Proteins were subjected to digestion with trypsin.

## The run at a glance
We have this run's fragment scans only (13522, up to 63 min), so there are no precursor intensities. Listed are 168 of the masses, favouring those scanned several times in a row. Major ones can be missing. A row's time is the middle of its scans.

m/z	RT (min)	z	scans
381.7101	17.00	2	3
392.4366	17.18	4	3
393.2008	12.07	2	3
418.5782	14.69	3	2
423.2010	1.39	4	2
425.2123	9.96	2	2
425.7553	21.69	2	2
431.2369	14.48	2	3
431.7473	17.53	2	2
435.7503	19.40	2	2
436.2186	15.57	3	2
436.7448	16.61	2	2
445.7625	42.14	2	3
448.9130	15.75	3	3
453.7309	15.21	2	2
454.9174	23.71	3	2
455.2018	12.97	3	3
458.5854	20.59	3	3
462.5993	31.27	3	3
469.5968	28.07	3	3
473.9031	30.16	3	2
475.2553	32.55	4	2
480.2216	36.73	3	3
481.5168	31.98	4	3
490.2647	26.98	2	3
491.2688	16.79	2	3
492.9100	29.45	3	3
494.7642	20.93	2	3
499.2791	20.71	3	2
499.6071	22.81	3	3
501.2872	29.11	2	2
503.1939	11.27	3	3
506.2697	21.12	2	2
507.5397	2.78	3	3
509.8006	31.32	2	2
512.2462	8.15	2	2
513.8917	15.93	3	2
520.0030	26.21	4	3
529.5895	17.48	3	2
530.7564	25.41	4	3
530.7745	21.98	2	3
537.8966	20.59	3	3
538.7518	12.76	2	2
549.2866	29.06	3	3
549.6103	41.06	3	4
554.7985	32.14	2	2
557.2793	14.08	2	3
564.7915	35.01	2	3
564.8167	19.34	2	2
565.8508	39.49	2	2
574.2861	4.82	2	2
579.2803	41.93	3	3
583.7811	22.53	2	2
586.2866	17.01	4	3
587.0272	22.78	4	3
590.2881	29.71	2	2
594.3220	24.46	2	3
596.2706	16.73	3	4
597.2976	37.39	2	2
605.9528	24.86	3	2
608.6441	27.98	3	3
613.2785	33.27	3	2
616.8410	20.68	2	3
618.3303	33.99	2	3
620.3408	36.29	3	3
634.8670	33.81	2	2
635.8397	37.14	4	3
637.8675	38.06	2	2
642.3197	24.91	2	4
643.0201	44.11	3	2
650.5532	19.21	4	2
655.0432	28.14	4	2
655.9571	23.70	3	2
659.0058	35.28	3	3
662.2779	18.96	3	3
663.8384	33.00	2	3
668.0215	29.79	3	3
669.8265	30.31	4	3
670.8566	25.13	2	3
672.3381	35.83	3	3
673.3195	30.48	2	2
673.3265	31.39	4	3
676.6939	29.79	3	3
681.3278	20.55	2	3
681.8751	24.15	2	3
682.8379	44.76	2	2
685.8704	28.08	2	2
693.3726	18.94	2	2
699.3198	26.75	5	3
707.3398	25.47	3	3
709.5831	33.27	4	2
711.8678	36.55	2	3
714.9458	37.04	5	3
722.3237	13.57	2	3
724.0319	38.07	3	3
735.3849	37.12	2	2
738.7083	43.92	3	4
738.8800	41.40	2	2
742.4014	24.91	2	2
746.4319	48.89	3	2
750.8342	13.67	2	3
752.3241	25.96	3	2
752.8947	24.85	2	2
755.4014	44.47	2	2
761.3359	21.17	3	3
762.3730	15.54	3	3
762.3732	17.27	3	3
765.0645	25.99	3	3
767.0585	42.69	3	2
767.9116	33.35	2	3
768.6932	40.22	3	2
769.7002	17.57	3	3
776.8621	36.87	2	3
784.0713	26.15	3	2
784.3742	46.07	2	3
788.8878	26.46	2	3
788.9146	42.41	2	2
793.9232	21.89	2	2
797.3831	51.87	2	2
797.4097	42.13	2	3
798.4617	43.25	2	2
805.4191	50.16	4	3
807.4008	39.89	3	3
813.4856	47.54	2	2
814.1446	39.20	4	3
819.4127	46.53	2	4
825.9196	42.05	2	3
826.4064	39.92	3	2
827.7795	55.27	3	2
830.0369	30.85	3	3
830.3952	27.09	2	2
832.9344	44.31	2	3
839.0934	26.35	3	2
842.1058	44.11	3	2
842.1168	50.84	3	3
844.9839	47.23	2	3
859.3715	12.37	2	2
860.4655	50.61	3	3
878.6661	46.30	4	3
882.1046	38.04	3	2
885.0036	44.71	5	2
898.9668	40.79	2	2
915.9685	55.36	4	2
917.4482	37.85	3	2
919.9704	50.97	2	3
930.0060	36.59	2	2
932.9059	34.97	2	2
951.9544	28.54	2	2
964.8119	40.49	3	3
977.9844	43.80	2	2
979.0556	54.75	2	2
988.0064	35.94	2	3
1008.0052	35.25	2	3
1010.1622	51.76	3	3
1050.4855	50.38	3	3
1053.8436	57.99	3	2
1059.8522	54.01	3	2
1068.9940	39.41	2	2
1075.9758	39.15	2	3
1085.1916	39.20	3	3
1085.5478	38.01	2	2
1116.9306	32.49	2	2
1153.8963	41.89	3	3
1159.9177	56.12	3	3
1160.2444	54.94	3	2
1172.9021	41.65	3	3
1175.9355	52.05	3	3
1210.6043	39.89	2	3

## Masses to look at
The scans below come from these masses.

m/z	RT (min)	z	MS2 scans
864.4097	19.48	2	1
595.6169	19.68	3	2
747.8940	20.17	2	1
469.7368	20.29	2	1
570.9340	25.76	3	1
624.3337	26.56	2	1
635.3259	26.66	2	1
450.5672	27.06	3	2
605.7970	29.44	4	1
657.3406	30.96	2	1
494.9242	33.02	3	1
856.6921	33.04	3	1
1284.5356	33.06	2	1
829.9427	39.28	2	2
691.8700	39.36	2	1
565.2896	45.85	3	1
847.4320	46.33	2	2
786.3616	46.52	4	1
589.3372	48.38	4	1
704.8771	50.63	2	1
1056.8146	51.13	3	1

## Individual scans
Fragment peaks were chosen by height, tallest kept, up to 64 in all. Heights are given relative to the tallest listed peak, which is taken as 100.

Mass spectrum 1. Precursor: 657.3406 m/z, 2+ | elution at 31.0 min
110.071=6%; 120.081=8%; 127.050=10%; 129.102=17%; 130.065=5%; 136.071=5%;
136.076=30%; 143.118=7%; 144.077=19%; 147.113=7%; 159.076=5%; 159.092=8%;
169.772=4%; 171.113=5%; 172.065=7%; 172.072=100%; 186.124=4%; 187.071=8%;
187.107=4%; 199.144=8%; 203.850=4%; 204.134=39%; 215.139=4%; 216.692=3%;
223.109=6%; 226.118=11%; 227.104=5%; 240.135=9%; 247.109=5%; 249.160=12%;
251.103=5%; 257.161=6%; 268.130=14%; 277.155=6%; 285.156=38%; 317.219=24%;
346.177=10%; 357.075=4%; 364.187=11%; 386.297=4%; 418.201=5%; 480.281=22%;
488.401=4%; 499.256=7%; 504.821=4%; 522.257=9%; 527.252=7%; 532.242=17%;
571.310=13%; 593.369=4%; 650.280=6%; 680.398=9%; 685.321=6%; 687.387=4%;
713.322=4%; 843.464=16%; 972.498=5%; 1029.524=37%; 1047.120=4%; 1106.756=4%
Peak annotations: 147.11 is y1 +K, 204.13 is y2 +G, 317.22 is y3 +I, 480.28 is y4 +Y, 593.37 is y5 +L, 680.40 is y6 +S, 843.46 is y7 +Y, 972.50 is y8 +E, 1029.52 is y9 +G, 172.07 is b2 +NG, 285.16 is b3 +I, 129.10 is y1-H2O, 186.12 is y2-H2O, 187.11 is y2-NH3, 268.13 is b3-NH3, 144.08 is a2, 257.16 is a3, 143.12 is int GI-CO, 159.08 is int GE-CO, 171.11 is int GI, 187.07 is int GE, 223.11 is int YS-CO, 249.16 is int LY-CO, 251.10 is int YS, 277.16 is int LY, 346.18 is int YSL-H2O, 364.19 is int YSL, 527.25 is int YSLY, 136.08 is imm. Y
Best hit: NGIGEYSLYIGK
Conf.: firm

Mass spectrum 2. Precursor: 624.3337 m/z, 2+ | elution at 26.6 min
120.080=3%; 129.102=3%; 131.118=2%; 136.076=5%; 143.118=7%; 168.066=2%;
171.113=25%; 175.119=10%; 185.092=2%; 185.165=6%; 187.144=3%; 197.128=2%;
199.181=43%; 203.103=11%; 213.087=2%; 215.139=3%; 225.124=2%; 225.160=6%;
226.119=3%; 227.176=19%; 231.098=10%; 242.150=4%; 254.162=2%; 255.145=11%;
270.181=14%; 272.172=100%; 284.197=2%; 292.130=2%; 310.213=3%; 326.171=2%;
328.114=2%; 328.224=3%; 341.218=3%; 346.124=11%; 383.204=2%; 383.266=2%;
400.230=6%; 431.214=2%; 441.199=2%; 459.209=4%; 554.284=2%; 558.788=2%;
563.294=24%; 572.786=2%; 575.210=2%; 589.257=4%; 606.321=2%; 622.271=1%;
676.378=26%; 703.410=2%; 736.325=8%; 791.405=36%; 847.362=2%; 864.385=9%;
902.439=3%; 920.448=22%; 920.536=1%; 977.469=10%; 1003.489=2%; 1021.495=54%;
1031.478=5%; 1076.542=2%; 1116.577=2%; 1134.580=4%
Peak annotations: 175.12 is y1 +R, 272.17 is y2 +P, 400.23 is y3 +Q, 563.29 is y4 +Y, 676.38 is y5 +I, 791.41 is y6 +D, 920.45 is y7 +E, 1021.50 is y8 +T, 1134.58 is y9 +L, 227.18 is b2 +LL, 328.22 is b3 +T, 254.16 is y2-H2O, 255.15 is y2-NH3, 383.20 is y3-NH3, 902.44 is y7-H2O, 1003.49 is y8-H2O, 1116.58 is y9-H2O, 558.79 is y9-H2O++, 310.21 is b3-H2O, 554.28 is b5-H2O, 199.18 is a2, 187.14 is int LT-CO, 197.13 is int LT-H2O, 203.10 is int TE-CO, 213.09 is int TE-H2O, 215.14 is int LT, 226.12 is int QP, 231.10 is int TE, 292.13 is int YQ, 328.11 is int TED-H2O, 346.12 is int TED, 459.21 is int LTED, 136.08 is imm. Y
Best hit: LLTEDIYQPR
Conf.: firm

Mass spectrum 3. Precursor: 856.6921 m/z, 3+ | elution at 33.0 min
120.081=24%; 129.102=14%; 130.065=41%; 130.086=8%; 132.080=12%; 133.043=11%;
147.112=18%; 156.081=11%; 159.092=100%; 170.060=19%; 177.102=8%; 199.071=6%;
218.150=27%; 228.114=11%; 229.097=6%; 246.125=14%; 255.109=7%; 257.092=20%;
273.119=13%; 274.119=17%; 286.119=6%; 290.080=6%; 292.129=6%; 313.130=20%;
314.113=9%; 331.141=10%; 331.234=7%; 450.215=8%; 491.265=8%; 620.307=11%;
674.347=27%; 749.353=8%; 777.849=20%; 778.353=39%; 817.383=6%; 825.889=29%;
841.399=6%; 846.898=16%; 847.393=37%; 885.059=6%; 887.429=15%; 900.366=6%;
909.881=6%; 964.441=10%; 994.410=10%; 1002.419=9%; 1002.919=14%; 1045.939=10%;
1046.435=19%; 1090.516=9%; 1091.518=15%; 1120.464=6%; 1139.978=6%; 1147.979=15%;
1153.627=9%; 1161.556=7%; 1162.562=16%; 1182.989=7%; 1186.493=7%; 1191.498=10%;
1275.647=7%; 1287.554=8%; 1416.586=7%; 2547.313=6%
Peak annotations: 147.11 is y1 +K, 218.15 is y2 +A, 331.23 is y3 +I, 491.27 is y4 +C(+57.02), 620.31 is y5 +E, 749.35 is y6 +E, 964.44 is y8 +NT, 1186.49 is y10 +AE(+21.98), 1287.55 is y11 +T, 1416.59 is y12 +E, 909.88 is y15++ +IEC(+57.02), 1002.42 is y18++ +GGA, 1045.94 is y19++ +S, 1147.98 is y21++ +GF, 1191.50 is y22++ +S, 274.12 is b2 +WS, 331.14 is b3 +G, 129.10 is y1-H2O, 130.09 is y1-NH3, 1182.99 is y22-NH3++, 313.13 is b3-H2O, 246.13 is a2, 273.12 is int SGGA, 292.13 is int SGF, 120.08 is imm. F, 133.04 is imm. C(cam), 159.09 is imm. W, 1002.92 is y18++ isotope, 1046.44 is y19++ isotope
Best hit: WSGFSGGAIEC(+57.02)ETAENTEEC(+57.02)IAK + a sodium ion in place of a proton (+21.982 Da) (site open)
Conf.: good

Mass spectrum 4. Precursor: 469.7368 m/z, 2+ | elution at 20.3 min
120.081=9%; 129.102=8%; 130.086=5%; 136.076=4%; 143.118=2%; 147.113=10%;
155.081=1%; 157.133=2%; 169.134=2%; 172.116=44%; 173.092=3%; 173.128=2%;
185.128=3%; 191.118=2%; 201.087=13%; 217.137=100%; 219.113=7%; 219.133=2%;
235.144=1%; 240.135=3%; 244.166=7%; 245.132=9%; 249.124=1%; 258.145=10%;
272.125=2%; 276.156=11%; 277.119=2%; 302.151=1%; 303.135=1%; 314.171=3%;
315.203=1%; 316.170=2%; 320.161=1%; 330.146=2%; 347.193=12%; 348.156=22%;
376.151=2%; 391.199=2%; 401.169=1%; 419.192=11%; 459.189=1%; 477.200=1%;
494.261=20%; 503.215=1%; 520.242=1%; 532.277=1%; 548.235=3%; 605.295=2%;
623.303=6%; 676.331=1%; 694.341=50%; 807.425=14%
Peak annotations: 147.11 is y1 +K, 276.16 is y2 +E, 347.19 is y3 +A, 494.26 is y4 +F, 623.30 is y5 +E, 694.34 is y6 +A, 807.43 is y7 +I, 245.13 is b2 +MI, 316.17 is b3 +A, 129.10 is y1-H2O, 130.09 is y1-NH3, 258.15 is y2-H2O, 605.30 is y5-H2O, 676.33 is y6-H2O, 217.14 is a2, 157.13 is int IA-CO, 173.09 is int AE-CO, 185.13 is int IA, 191.12 is int FA-CO, 201.09 is int AE, 219.11 is int FA, 249.12 is int EF-CO, 277.12 is int EF, 314.17 is int IAE, 330.15 is int AEF-H2O, 348.16 is int AEF, 419.19 is int AEFA, 477.20 is int EFAE, 120.08 is imm. F
Best hit: MIAEFAEK
Conf.: firm

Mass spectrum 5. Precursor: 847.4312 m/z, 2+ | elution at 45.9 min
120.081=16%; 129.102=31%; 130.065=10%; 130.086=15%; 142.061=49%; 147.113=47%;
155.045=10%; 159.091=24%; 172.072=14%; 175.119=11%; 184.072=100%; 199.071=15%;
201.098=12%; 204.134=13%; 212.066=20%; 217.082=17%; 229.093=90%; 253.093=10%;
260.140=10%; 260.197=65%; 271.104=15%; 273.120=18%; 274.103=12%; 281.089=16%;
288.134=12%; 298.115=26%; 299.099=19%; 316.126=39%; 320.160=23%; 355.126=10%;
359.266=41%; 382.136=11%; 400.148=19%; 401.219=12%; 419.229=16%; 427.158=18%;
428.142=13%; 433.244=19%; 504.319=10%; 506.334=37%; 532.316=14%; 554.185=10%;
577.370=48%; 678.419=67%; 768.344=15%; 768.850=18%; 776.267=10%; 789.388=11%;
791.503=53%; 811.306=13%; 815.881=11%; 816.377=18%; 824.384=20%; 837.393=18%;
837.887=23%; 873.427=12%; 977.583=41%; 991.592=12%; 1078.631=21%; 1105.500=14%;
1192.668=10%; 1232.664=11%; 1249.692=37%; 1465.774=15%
Peak annotations: 147.11 is y1 +K, 260.20 is y2 +L, 359.27 is y3 +V, 506.33 is y4 +F, 577.37 is y5 +A, 678.42 is y6 +T, 791.50 is y7 +L, 977.58 is y8 +W, 1078.63 is y9 +T, 1192.67 is y10 +N, 1249.69 is y11 +G, 1465.77 is y13 +SE, 229.09 is b2 +(+57.02)-GN, 316.13 is b3 +S, 129.10 is y1-H2O, 130.09 is y1-NH3, 1232.66 is y11-NH3, 212.07 is b2-NH3, 298.12 is b3-H2O, 299.10 is b3-NH3, 427.16 is b4-H2O, 428.14 is b4-NH3, 201.10 is a2, 172.07 is int GN, 199.07 is int SE-H2O, 217.08 is int SE, 260.14 is int TW-CO, 273.12 is int GNT, 274.10 is int SEG, 288.13 is int TW, 320.16 is int TAF, 401.22 is int TWL, 419.23 is int TAFV, 433.24 is int LTAF, 120.08 is imm. F, 159.09 is imm. W
Best hit: (+57.02)-GNSEGNTWLTAFVLK
Conf.: tentative

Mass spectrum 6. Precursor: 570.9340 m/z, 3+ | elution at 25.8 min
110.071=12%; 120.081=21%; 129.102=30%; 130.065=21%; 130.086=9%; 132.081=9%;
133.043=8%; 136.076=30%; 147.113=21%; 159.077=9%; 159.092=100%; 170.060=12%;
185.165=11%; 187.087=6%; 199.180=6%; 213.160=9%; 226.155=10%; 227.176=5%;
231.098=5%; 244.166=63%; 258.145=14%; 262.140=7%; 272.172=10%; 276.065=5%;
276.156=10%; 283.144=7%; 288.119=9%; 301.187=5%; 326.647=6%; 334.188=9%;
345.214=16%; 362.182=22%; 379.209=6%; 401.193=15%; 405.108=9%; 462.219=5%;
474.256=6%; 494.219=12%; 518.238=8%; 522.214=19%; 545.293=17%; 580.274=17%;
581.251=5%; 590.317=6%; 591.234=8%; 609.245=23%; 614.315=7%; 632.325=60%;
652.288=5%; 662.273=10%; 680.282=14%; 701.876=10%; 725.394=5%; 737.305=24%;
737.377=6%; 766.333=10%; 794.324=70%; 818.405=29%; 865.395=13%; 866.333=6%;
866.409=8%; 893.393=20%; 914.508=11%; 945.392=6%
Peak annotations: 147.11 is y1 +K, 244.17 is y2 +P, 345.21 is y3 +T, 474.26 is y4 +E, 545.29 is y5 +A, 632.33 is y6 +S, 818.41 is y7 +W, 362.18 is b3 +(-17.03)-QIH, 522.21 is b4 +C(+57.02), 609.25 is b5 +S, 680.28 is b6 +A, 737.31 is b7 +G, 794.32 is b8 +G, 893.39 is b9 +V, 129.10 is y1-H2O, 130.09 is y1-NH3, 226.16 is y2-H2O, 614.32 is y6-H2O, 401.19 is y7-NH3++, 591.23 is b5-H2O, 662.27 is b6-H2O, 334.19 is a3, 494.22 is a4, 581.25 is a5, 652.29 is a6, 766.33 is a8, 865.40 is a9, 159.08 is int SA, 231.10 is int ET, 288.12 is int SAE, 110.07 is imm. H, 133.04 is imm. C(cam), 159.09 is imm. W
Best hit: (-17.03)-QIHC(+57.02)SAGGVWSAETPK
Conf.: firm

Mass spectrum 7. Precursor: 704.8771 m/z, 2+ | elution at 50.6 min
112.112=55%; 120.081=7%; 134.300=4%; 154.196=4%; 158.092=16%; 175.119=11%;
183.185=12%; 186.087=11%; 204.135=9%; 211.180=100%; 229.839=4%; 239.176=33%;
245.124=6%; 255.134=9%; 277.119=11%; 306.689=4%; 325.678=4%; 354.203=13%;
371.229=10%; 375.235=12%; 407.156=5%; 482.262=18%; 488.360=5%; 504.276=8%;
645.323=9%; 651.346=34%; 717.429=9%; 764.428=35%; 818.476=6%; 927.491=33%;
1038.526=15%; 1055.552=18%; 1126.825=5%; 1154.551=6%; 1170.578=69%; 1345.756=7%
Peak annotations: 175.12 is y1 +R, 375.24 is y3 +LS, 504.28 is y4 +E, 651.35 is y5 +F, 764.43 is y6 +I, 927.49 is y7 +Y, 1055.55 is y8 +Q, 1170.58 is y9 +D, 239.18 is b2 +(+26.02)-VL, 354.20 is b3 +D, 482.26 is b4 +Q, 645.32 is b5 +Y, 158.09 is y1-NH3, 245.12 is y2-NH3, 1038.53 is y8-NH3, 211.18 is a2, 277.12 is int FE, 407.16 is int DQY, 120.08 is imm. F
Best hit: (+26.02)-VLDQYIFELSR
Conf.: good

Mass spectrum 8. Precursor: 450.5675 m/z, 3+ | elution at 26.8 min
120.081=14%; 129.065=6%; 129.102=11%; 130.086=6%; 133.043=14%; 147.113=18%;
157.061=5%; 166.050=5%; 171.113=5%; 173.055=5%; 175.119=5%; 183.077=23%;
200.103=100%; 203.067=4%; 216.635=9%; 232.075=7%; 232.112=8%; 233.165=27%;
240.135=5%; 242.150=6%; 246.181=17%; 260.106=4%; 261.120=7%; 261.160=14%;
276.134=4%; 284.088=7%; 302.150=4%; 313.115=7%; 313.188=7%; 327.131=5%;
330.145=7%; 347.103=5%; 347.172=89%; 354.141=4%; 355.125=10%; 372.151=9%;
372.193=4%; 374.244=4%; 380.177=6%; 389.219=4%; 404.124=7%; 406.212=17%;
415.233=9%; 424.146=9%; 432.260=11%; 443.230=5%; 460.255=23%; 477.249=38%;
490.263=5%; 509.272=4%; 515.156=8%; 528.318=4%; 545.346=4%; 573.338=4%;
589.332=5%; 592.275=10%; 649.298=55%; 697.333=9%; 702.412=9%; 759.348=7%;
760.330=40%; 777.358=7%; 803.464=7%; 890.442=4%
Peak annotations: 147.11 is y1 +K, 246.18 is y2 +V, 406.21 is y3 +C(+57.02), 477.25 is y4 +A, 592.28 is y5 +D, 649.30 is y6 +G, 777.36 is y7 +Q, 890.44 is y8 +L, 200.10 is b2 +AQ, 347.17 is b3 +F, 460.26 is b4 +I, 573.34 is b5 +L, 129.10 is y1-H2O, 130.09 is y1-NH3, 759.35 is y7-H2O, 760.33 is y7-NH3, 380.18 is y7-H2O++, 183.08 is b2-NH3, 330.15 is b3-NH3, 443.23 is b4-NH3, 432.26 is a4, 545.35 is a5, 173.06 is int GD, 232.08 is int AC(+57.02), 232.11 is int C(+57.02)V-CO, 233.17 is int FI-CO, 242.15 is int LQ, 260.11 is int C(+57.02)V, 261.16 is int FI, 276.13 is int QF, 347.10 is int DAC(+57.02), 372.15 is int QGDA, 374.24 is int FIL, 389.22 is int QFI, 404.12 is int GDAC(+57.02), 120.08 is imm. F, 133.04 is imm. C(cam)
Best hit: AQFILQGDAC(+57.02)VK
Conf.: firm

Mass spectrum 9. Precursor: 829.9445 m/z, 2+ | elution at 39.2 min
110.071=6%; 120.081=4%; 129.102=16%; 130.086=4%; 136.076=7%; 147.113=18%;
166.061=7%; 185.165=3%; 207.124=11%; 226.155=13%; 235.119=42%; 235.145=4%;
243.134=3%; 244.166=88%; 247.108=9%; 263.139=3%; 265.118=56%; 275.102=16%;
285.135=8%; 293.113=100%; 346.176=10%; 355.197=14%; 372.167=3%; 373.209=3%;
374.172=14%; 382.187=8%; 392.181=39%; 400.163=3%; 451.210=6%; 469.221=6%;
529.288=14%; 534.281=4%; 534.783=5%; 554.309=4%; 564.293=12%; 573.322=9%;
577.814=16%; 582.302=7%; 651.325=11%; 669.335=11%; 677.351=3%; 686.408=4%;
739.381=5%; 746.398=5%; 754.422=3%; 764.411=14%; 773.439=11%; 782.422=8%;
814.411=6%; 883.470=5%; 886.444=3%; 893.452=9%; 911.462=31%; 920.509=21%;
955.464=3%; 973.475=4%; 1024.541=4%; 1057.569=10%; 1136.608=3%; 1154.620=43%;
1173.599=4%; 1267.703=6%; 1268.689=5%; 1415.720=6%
Peak annotations: 147.11 is y1 +K, 244.17 is y2 +P, 373.21 is y3 +E, 573.32 is y5 +SI, 686.41 is y6 +I, 773.44 is y7 +S, 920.51 is y8 +F, 1057.57 is y9 +H, 529.29 is y9++, 1154.62 is y10 +P, 577.81 is y10++, 1267.70 is y11 +L, 293.11 is b2 +EY, 392.18 is b3 +V, 739.38 is b6 +LPH, 886.44 is b7 +F, 973.48 is b8 +S, 1173.60 is b10 +IS, 1415.72 is b12 +IE, 129.10 is y1-H2O, 130.09 is y1-NH3, 226.16 is y2-H2O, 355.20 is y3-H2O, 1136.61 is y10-H2O, 275.10 is b2-H2O, 374.17 is b3-H2O, 955.46 is b8-H2O, 534.78 is b9-H2O++, 265.12 is a2, 207.12 is int PH-CO, 235.12 is int PH, 235.15 is int YV-CO, 243.13 is int IE, 263.14 is int YV, 285.14 is int HF, 372.17 is int HFS, 382.19 is int PHF, 469.22 is int PHFS, 582.30 is int PHFSI, 669.34 is int PHFSIS, 110.07 is imm. H, 120.08 is imm. F, 136.08 is imm. Y
Best hit: EYVLPHFSISIEPK
Conf.: firm

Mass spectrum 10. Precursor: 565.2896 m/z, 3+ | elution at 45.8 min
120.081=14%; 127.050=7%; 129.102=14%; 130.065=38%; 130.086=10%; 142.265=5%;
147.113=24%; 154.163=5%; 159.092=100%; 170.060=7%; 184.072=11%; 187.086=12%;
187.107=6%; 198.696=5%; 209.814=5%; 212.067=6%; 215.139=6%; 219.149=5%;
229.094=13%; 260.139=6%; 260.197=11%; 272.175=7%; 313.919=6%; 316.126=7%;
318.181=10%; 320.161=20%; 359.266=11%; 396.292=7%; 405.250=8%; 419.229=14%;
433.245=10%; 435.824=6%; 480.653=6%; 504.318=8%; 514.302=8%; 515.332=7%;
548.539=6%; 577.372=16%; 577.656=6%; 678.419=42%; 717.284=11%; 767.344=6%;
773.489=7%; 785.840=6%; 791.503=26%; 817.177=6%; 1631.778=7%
Peak annotations: 147.11 is y1 +K, 260.20 is y2 +L, 359.27 is y3 +V, 577.37 is y5 +AF, 678.42 is y6 +T, 791.50 is y7 +L, 229.09 is b2 +(+57.02)-GN, 316.13 is b3 +S, 717.28 is b7, 129.10 is y1-H2O, 130.09 is y1-NH3, 773.49 is y7-H2O, 212.07 is b2-NH3, 215.14 is int LT, 318.18 is int AFV, 320.16 is int TAF, 419.23 is int TAFV, 433.25 is int LTAF, 120.08 is imm. F, 159.09 is imm. W
Best hit: (+57.02)-GNSEGNTWLTAFVLK
Conf.: fair

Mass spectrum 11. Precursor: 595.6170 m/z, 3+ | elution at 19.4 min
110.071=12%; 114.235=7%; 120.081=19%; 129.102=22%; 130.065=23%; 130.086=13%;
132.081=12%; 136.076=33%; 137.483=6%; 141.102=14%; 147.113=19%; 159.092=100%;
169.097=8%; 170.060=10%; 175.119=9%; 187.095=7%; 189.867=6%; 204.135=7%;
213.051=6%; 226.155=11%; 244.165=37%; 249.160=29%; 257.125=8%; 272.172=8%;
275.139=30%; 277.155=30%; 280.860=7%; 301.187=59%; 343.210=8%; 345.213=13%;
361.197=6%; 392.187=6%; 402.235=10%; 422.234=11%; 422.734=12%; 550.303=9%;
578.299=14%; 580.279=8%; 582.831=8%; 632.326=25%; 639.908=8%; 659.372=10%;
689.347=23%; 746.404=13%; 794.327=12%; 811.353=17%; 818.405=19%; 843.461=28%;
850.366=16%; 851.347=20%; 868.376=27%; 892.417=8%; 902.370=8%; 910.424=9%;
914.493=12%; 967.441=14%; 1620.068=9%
Peak annotations: 147.11 is y1 +K, 244.17 is y2 +P, 345.21 is y3 +T, 632.33 is y6 +SAE, 818.41 is y7 +W, 811.35 is b7, 868.38 is b8 +G, 967.44 is b9 +V, 129.10 is y1-H2O, 130.09 is y1-NH3, 226.16 is y2-H2O, 794.33 is b7-NH3, 850.37 is b8-H2O, 851.35 is b8-NH3, 110.07 is imm. H, 159.09 is imm. W
Best hit: (+57.02)-QIHC(+57.02)SAGGVWSAETPK
Conf.: speculative
Also possible: QIH(+57.02)C(+57.02)SAGGVWSAETPK (speculative)

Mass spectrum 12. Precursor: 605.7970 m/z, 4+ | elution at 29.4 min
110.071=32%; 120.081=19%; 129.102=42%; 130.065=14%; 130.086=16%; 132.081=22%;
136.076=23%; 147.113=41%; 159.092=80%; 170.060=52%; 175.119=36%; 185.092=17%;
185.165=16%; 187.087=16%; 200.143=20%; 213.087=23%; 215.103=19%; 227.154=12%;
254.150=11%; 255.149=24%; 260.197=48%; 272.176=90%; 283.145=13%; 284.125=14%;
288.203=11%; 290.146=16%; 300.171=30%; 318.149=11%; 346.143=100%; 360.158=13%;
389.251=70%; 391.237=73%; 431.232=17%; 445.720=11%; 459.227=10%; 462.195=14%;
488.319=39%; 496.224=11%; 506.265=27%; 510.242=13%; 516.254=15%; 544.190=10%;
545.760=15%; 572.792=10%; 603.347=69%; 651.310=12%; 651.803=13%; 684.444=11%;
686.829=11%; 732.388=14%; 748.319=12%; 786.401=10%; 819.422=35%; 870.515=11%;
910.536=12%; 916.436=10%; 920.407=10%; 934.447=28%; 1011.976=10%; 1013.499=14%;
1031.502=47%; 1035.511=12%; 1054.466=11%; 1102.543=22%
Peak annotations: 175.12 is y1 +R, 288.20 is y2 +L, 389.25 is y3 +T, 488.32 is y4 +V, 603.35 is y5 +D, 732.39 is y6 +E, 819.42 is y7 +S, 934.45 is y8 +D, 1031.50 is y9 +P, 516.25 is y9++, 1102.54 is y10 +A, 300.17 is b2 +WI, 916.44 is y8-H2O, 1013.50 is y9-H2O, 272.18 is a2, 185.09 is int PD-CO, 213.09 is int PD, 215.10 is int DV, 284.13 is int APD, 544.19 is int PDSED, 110.07 is imm. H, 159.09 is imm. W
Best hit: WIVTAAHC(+57.02)LHEAPDSEDVTLR
Conf.: firm

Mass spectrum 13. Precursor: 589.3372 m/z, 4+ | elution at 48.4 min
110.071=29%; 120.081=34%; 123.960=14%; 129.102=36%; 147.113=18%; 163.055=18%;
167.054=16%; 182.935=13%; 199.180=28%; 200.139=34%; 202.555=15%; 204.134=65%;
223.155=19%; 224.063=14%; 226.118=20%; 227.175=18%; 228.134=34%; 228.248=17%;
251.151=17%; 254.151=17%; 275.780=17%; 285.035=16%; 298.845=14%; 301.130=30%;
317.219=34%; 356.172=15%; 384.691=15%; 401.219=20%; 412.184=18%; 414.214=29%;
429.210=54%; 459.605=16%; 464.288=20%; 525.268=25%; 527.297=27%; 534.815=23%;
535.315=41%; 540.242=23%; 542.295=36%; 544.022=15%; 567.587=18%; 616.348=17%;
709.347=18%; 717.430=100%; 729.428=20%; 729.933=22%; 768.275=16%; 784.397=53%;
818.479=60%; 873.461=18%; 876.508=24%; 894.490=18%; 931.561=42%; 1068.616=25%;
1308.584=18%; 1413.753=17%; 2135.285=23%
Peak annotations: 147.11 is y1 +K, 204.13 is y2 +G, 317.22 is y3 +I, 464.29 is y4 +F, 717.43 is y7 +PGV, 818.48 is y8 +T, 931.56 is y9 +L, 1068.62 is y10 +H, 534.82 is y10++, 616.35 is y11++ +Y, 729.43 is y13++ +IL, 429.21 is b4, 542.30 is b5 +L, 784.40 is b7 +QN, 129.10 is y1-H2O, 226.12 is b2-H2O, 412.18 is b4-NH3, 525.27 is b5-NH3, 199.18 is int II-CO, 200.14 is int NI-CO, 223.16 is int HL-CO, 227.18 is int II, 228.13 is int NI, 251.15 is int HL, 254.15 is int PGV, 301.13 is int YH, 401.22 is int PGVF, 414.21 is int LYH, 527.30 is int ILYH, 110.07 is imm. H, 120.08 is imm. F, 729.93 is y13++ isotope
Best hit: DKNALQNIILYHLTPGVFIGK
Conf.: firm

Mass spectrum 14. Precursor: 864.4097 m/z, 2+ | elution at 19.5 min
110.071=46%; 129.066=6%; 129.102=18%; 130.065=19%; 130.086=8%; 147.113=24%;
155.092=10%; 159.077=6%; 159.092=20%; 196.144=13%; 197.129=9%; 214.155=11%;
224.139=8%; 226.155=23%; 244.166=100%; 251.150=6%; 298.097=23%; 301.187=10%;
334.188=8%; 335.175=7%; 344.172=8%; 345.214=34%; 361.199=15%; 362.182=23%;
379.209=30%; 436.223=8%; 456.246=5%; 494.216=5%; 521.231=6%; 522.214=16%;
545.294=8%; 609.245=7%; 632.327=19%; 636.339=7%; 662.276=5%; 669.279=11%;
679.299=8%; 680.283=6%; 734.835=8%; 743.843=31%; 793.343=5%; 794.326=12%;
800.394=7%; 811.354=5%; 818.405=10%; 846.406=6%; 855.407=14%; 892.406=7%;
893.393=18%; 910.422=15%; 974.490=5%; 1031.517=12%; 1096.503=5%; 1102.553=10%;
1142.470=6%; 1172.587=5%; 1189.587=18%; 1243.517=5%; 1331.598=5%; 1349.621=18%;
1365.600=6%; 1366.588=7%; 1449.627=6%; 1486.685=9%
Against scan 6, this peptide measures about 17.02 Da heavier. Recurring here: that scan's y1, y2, y3, y5, y6 and y7. Shifted by that mass: scan 6's b3 to 379.21, b8 to 811.35, b9 to 910.42.
Peak annotations: 147.11 is y1 +K, 244.17 is y2 +P, 345.21 is y3 +T, 545.29 is y5 +AE, 632.33 is y6 +S, 818.41 is y7 +W, 974.49 is y9 +GV, 1031.52 is y10 +G, 1102.55 is y11 +A, 1189.59 is y12 +S, 1349.62 is y13 +C(+57.02), 1486.69 is y14 +H, 743.84 is y14++, 379.21 is b3 +QIH, 811.35 is b8, 910.42 is b9 +V, 1096.50 is b10 +W, 129.10 is y1-H2O, 130.09 is y1-NH3, 226.16 is y2-H2O, 456.25 is y4-H2O, 1331.60 is y13-H2O, 734.84 is y14-H2O++, 224.14 is b2-H2O, 361.20 is b3-H2O, 362.18 is b3-NH3, 521.23 is b4-H2O, 522.21 is b4-NH3, 609.25 is b5-NH3, 679.30 is b6-H2O, 680.28 is b6-NH3, 793.34 is b8-H2O, 794.33 is b8-NH3, 892.41 is b9-H2O, 893.39 is b9-NH3, 1365.60 is b13-H2O, 1366.59 is b13-NH3, 214.16 is a2, 855.41 is precursor-H2O++, 129.07 is int AG, 159.08 is int SA, 251.15 is int IH, 298.10 is int HC(+57.02), 110.07 is imm. H, 159.09 is imm. W
Best hit: QIHC(+57.02)SAGGVWSAETPK
Conf.: firm

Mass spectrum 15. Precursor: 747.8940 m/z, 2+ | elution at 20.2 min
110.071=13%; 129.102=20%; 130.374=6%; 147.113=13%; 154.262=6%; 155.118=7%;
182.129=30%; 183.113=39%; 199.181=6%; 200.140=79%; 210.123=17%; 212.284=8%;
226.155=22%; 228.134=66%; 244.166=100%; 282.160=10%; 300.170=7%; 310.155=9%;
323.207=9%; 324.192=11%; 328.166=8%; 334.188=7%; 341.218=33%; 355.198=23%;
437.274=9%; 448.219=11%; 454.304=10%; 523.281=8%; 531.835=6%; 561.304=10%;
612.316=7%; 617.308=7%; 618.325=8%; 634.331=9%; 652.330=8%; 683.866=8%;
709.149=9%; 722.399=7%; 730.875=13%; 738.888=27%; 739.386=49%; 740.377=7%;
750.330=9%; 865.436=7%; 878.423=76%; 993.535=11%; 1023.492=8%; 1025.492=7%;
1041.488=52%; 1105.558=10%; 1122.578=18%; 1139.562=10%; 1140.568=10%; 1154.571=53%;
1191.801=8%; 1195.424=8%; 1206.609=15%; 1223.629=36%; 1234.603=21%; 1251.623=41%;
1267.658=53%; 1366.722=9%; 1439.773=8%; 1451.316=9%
Peak annotations: 147.11 is y1 +K, 244.17 is y2 +P, 878.42 is y7, 1041.49 is y8 +Y, 1154.57 is y9 +L, 1267.66 is y10 +L, 634.33 is y10++, 1366.72 is y11 +V, 683.87 is y11++, 228.13 is b2 +QV, 341.22 is b3 +L, 454.30 is b4 +L, 865.44 is b7 +YPE(+21.98), 993.54 is b8 +K, 1122.58 is b9 +E, 1251.62 is b10 +E, 129.10 is y1-H2O, 226.16 is y2-H2O, 355.20 is y3-H2O, 210.12 is b2-H2O, 323.21 is b3-H2O, 324.19 is b3-NH3, 437.27 is b4-NH3, 1105.56 is b9-NH3, 1234.60 is b10-NH3, 617.31 is b10-H2O++, 200.14 is a2, 1223.63 is a10, 738.89 is precursor-H2O++, 739.39 is precursor-NH3++
Best hit: QVLLYPEKEEPK plus a sodium ion in place of a proton (+21.982 Da), site not determined
Conf.: good

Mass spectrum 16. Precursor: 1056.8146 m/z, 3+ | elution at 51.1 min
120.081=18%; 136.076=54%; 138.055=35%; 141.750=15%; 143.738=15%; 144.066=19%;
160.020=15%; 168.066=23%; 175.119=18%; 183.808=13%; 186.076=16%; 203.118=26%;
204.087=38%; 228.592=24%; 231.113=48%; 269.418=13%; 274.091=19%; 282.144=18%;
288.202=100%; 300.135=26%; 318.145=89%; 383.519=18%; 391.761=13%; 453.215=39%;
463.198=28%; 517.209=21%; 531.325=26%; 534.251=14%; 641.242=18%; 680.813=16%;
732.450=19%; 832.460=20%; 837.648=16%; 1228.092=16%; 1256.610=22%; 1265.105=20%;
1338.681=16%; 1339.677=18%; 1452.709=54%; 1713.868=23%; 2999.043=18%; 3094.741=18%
Peak annotations: 175.12 is y1 +R, 288.20 is y2 +L, 531.33 is y4 +KD, 832.46 is y7 +SVD, 1452.71 is y12, 231.11 is b2 +(+26.02)-FG, 318.15 is b3 +S, 641.24 is b5 +YC(+57.02), 300.14 is b3-H2O, 463.20 is b4-H2O, 203.12 is a2, 517.21 is int PTTC(+57.02)G, 120.08 is imm. F, 136.08 is imm. Y
Best hit: (+26.02)-FGSYC(+57.02)PTTC(+57.02)GIADFLNNYQTSVDKDLR
Conf.: tentative

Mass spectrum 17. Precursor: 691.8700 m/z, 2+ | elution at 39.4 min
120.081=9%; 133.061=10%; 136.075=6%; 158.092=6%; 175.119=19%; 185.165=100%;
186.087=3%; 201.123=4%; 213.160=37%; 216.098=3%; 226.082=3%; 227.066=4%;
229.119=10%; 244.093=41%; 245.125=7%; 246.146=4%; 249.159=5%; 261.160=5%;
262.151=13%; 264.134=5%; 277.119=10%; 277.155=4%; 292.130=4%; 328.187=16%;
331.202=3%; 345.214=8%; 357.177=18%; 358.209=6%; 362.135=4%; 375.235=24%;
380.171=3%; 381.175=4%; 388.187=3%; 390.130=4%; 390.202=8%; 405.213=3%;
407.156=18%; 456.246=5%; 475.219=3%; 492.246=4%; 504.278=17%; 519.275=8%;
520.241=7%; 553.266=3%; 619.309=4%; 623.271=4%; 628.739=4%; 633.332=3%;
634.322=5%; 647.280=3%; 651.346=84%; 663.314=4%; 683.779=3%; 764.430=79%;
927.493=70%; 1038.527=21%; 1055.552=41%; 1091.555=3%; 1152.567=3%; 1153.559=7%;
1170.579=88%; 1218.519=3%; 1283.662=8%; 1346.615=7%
Against scan 7, the neutral mass is about 26.01 Da lighter. The peaks in common include that scan's y1, y3, y4, y5, y6, y7, y8 and y9. Shifted by that mass: scan 7's b2 to 213.16, b3 to 328.19, b4 to 456.25, b5 to 619.31.
Peak annotations: 175.12 is y1 +R, 262.15 is y2 +S, 375.24 is y3 +L, 504.28 is y4 +E, 651.35 is y5 +F, 764.43 is y6 +I, 927.49 is y7 +Y, 1055.55 is y8 +Q, 1170.58 is y9 +D, 1283.66 is y10 +L, 213.16 is b2 +VL, 328.19 is b3 +D, 456.25 is b4 +Q, 619.31 is b5 +Y, 158.09 is y1-NH3, 245.13 is y2-NH3, 358.21 is y3-NH3, 633.33 is y5-H2O, 634.32 is y5-NH3, 1038.53 is y8-NH3, 519.28 is y8-H2O++, 1152.57 is y9-H2O, 1153.56 is y9-NH3, 185.17 is a2, 201.12 is int LS, 216.10 is int DQ-CO, 229.12 is int LD, 244.09 is int DQ, 249.16 is int YI-CO, 261.16 is int IF, 264.13 is int QY-CO, 277.12 is int FE, 277.16 is int YI, 292.13 is int QY, 357.18 is int LDQ, 390.20 is int IFE, 405.21 is int QYI, 407.16 is int DQY, 520.24 is int LDQY, 553.27 is int YIFE, 120.08 is imm. F, 136.08 is imm. Y
Best hit: VLDQYIFELSR
Conf.: firm

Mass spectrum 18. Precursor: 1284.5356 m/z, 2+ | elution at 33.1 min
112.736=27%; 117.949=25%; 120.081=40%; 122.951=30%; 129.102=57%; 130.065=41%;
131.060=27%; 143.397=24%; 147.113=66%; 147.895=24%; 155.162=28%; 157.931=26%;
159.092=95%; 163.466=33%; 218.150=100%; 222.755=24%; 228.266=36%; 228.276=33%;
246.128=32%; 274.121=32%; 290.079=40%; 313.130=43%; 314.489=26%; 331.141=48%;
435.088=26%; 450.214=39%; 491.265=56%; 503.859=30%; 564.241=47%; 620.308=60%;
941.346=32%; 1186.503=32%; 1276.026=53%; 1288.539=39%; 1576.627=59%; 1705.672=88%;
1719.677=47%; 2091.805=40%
Peak annotations: 147.11 is y1 +K, 218.15 is y2 +A, 491.27 is y4 +C(+57.02)I, 620.31 is y5 +E, 1186.50 is y10, 1576.63 is y13 +C(+57.02)ET, 1705.67 is y14 +E, 274.12 is b2 +WS, 331.14 is b3 +G, 129.10 is y1-H2O, 313.13 is b3-H2O, 246.13 is a2, 1276.03 is precursor-NH3++, 290.08 is int EC(+57.02), 120.08 is imm. F, 159.09 is imm. W
Best hit: WSGFSGGAIEC(+57.02)ETAENTEEC(+57.02)IAK + a sodium ion in place of a proton (+21.982 Da) (site open)
Conf.: tentative

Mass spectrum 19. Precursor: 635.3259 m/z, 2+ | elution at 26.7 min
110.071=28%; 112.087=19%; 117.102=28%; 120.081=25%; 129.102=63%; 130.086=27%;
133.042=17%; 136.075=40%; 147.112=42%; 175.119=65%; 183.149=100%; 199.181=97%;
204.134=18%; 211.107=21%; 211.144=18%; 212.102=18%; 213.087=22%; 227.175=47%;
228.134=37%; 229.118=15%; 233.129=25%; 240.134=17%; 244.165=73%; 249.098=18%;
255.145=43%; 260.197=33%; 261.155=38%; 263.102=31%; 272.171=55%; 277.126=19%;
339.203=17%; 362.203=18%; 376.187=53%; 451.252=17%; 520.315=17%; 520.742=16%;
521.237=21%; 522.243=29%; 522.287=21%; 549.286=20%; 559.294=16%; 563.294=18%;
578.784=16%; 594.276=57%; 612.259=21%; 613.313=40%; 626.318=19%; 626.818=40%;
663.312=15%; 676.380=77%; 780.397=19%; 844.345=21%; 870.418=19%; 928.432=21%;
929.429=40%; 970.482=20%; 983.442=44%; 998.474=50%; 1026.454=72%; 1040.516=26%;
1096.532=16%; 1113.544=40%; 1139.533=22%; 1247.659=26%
Against scan 2, the neutral mass is about 21.98 Da heavier. The peaks in common include that scan's b2, y1, y2, y4 and y5.
Peak annotations: 175.12 is y1 +R, 272.17 is y2 +P, 563.29 is y4 +YQ, 676.38 is y5 +I, 522.24 is y8++ +TE(+21.98)D, 578.78 is y9++ +L, 227.18 is b2 +LL, 594.28 is b5 +TE(+21.98)D, 870.42 is b7 +IY, 998.47 is b8 +Q, 255.15 is y2-NH3, 1026.45 is y8-NH3, 1139.53 is y9-NH3, 199.18 is a2, 970.48 is a8, 626.32 is precursor-H2O++, 626.82 is precursor-NH3++, 112.09 is imm. R-NH3, 136.08 is imm. Y
Best hit: LLTEDIYQPR with a sodium ion in place of a proton (+21.982 Da) (unlocalised)
Conf.: good

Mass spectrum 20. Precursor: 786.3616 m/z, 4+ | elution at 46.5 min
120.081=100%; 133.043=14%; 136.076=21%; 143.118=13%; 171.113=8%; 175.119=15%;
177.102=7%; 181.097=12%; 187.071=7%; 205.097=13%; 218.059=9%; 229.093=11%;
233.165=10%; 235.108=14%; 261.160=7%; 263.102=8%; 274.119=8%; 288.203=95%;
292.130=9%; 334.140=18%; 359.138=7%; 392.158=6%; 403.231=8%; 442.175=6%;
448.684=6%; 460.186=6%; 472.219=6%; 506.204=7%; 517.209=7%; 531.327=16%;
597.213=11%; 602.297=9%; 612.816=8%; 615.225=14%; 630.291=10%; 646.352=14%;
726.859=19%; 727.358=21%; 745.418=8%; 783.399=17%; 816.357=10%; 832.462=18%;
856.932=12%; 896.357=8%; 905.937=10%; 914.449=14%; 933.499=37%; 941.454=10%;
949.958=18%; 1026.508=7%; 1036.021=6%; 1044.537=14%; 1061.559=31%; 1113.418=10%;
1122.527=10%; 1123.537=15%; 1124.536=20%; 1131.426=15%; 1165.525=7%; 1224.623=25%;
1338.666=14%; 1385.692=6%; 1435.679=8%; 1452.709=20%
Peak annotations: 175.12 is y1 +R, 288.20 is y2 +L, 403.23 is y3 +D, 531.33 is y4 +K, 646.35 is y5 +D, 745.42 is y6 +V, 933.50 is y8 +TS, 1061.56 is y9 +Q, 1224.62 is y10 +Y, 612.82 is y10++, 1338.67 is y11 +N, 1452.71 is y12 +N, 726.86 is y12++, 783.40 is y13++ +L, 856.93 is y14++ +F, 914.45 is y15++ +D, 949.96 is y16++ +A, 205.10 is b2 +FG, 292.13 is b3 +S, 615.23 is b5 +YC(+57.02), 1131.43 is b10, 1044.54 is y9-NH3, 1435.68 is y12-NH3, 905.94 is y15-NH3++, 941.45 is y16-NH3++, 1026.51 is y18-NH3++, 274.12 is b3-H2O, 597.21 is b5-H2O, 896.36 is b8-H2O, 1113.42 is b10-H2O, 177.10 is a2, 143.12 is int GI-CO, 171.11 is int GI, 187.07 is int AD, 218.06 is int C(+57.02)G, 229.09 is int NN, 233.17 is int FL-CO, 235.11 is int DF-CO, 261.16 is int FL, 263.10 is int DF, 334.14 is int ADF, 359.14 is int C(+57.02)PT, 392.16 is int NNY, 460.19 is int C(+57.02)PTT, 517.21 is int PTTC(+57.02)G, 630.29 is int PTTC(+57.02)GI, 120.08 is imm. F, 133.04 is imm. C(cam), 136.08 is imm. Y, 727.36 is y12++ isotope
Best hit: FGSYC(+57.02)PTTC(+57.02)GIADFLNNYQTSVDKDLR
Conf.: firm

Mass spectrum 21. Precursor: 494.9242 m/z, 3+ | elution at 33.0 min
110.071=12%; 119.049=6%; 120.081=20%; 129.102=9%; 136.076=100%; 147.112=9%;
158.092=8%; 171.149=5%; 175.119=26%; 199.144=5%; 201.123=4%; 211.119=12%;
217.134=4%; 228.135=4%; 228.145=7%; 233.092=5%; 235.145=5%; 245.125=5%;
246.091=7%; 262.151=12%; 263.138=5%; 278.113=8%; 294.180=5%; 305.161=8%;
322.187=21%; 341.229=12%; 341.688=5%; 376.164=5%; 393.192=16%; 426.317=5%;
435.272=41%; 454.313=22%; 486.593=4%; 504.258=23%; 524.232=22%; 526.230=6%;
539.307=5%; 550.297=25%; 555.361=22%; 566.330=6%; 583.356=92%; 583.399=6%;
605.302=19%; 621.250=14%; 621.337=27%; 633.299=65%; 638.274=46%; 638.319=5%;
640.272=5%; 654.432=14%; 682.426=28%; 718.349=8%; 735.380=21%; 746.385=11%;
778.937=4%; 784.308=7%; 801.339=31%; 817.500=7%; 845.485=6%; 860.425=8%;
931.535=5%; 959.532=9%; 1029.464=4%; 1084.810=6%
Peak annotations: 175.12 is y1 +R, 262.15 is y2 +S, 393.19 is y3 +M, 524.23 is y4 +M, 638.27 is y5 +N, 801.34 is y6 +Y, 228.15 is b2 +RA, 341.23 is b3 +L, 454.31 is b4 +L, 583.36 is b5 +E, 682.43 is b6 +V, 845.49 is b7 +Y, 959.53 is b8 +N, 158.09 is y1-NH3, 245.13 is y2-NH3, 376.16 is y3-NH3, 621.25 is y5-NH3, 784.31 is y6-NH3, 211.12 is b2-NH3, 566.33 is b5-NH3, 426.32 is a4, 555.36 is a5, 654.43 is a6, 931.54 is a8, 235.15 is int VY-CO, 246.09 is int NM, 263.14 is int VY, 278.11 is int YN, 136.08 is imm. Y
Best hit: RALLEVYNMMSR
Conf.: firm

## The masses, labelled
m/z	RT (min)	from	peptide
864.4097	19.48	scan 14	QIHC(+57.02)SAGGVWSAETPK
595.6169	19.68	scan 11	(+57.02)-QIHC(+57.02)SAGGVWSAETPK (only a guess)
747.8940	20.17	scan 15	QVLLYPEKEEPK, carrying a sodium ion in place of a proton (+21.982 Da) at an undetermined site
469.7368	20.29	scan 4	MIAEFAEK
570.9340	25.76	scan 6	(-17.03)-QIHC(+57.02)SAGGVWSAETPK
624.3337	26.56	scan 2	LLTEDIYQPR
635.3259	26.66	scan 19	LLTEDIYQPR, carrying a sodium ion in place of a proton (+21.982 Da) at an undetermined site
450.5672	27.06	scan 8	AQFILQGDAC(+57.02)VK
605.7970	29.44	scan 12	WIVTAAHC(+57.02)LHEAPDSEDVTLR
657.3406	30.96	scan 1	NGIGEYSLYIGK
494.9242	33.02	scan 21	RALLEVYNMMSR
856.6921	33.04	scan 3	WSGFSGGAIEC(+57.02)ETAENTEEC(+57.02)IAK + a sodium ion in place of a proton (+21.982 Da) (site open)
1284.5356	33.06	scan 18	WSGFSGGAIEC(+57.02)ETAENTEEC(+57.02)IAK with a sodium ion in place of a proton (+21.982 Da); the site is not settled (only a guess)
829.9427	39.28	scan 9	EYVLPHFSISIEPK
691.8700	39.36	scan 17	VLDQYIFELSR
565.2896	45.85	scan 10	(+57.02)-GNSEGNTWLTAFVLK (uncertain)
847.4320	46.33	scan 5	(+57.02)-GNSEGNTWLTAFVLK (uncertain)
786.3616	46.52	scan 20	FGSYC(+57.02)PTTC(+57.02)GIADFLNNYQTSVDKDLR
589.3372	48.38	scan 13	DKNALQNIILYHLTPGVFIGK
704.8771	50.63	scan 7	(+26.02)-VLDQYIFELSR
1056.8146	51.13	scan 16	(+26.02)-FGSYC(+57.02)PTTC(+57.02)GIADFLNNYQTSVDKDLR (only a guess)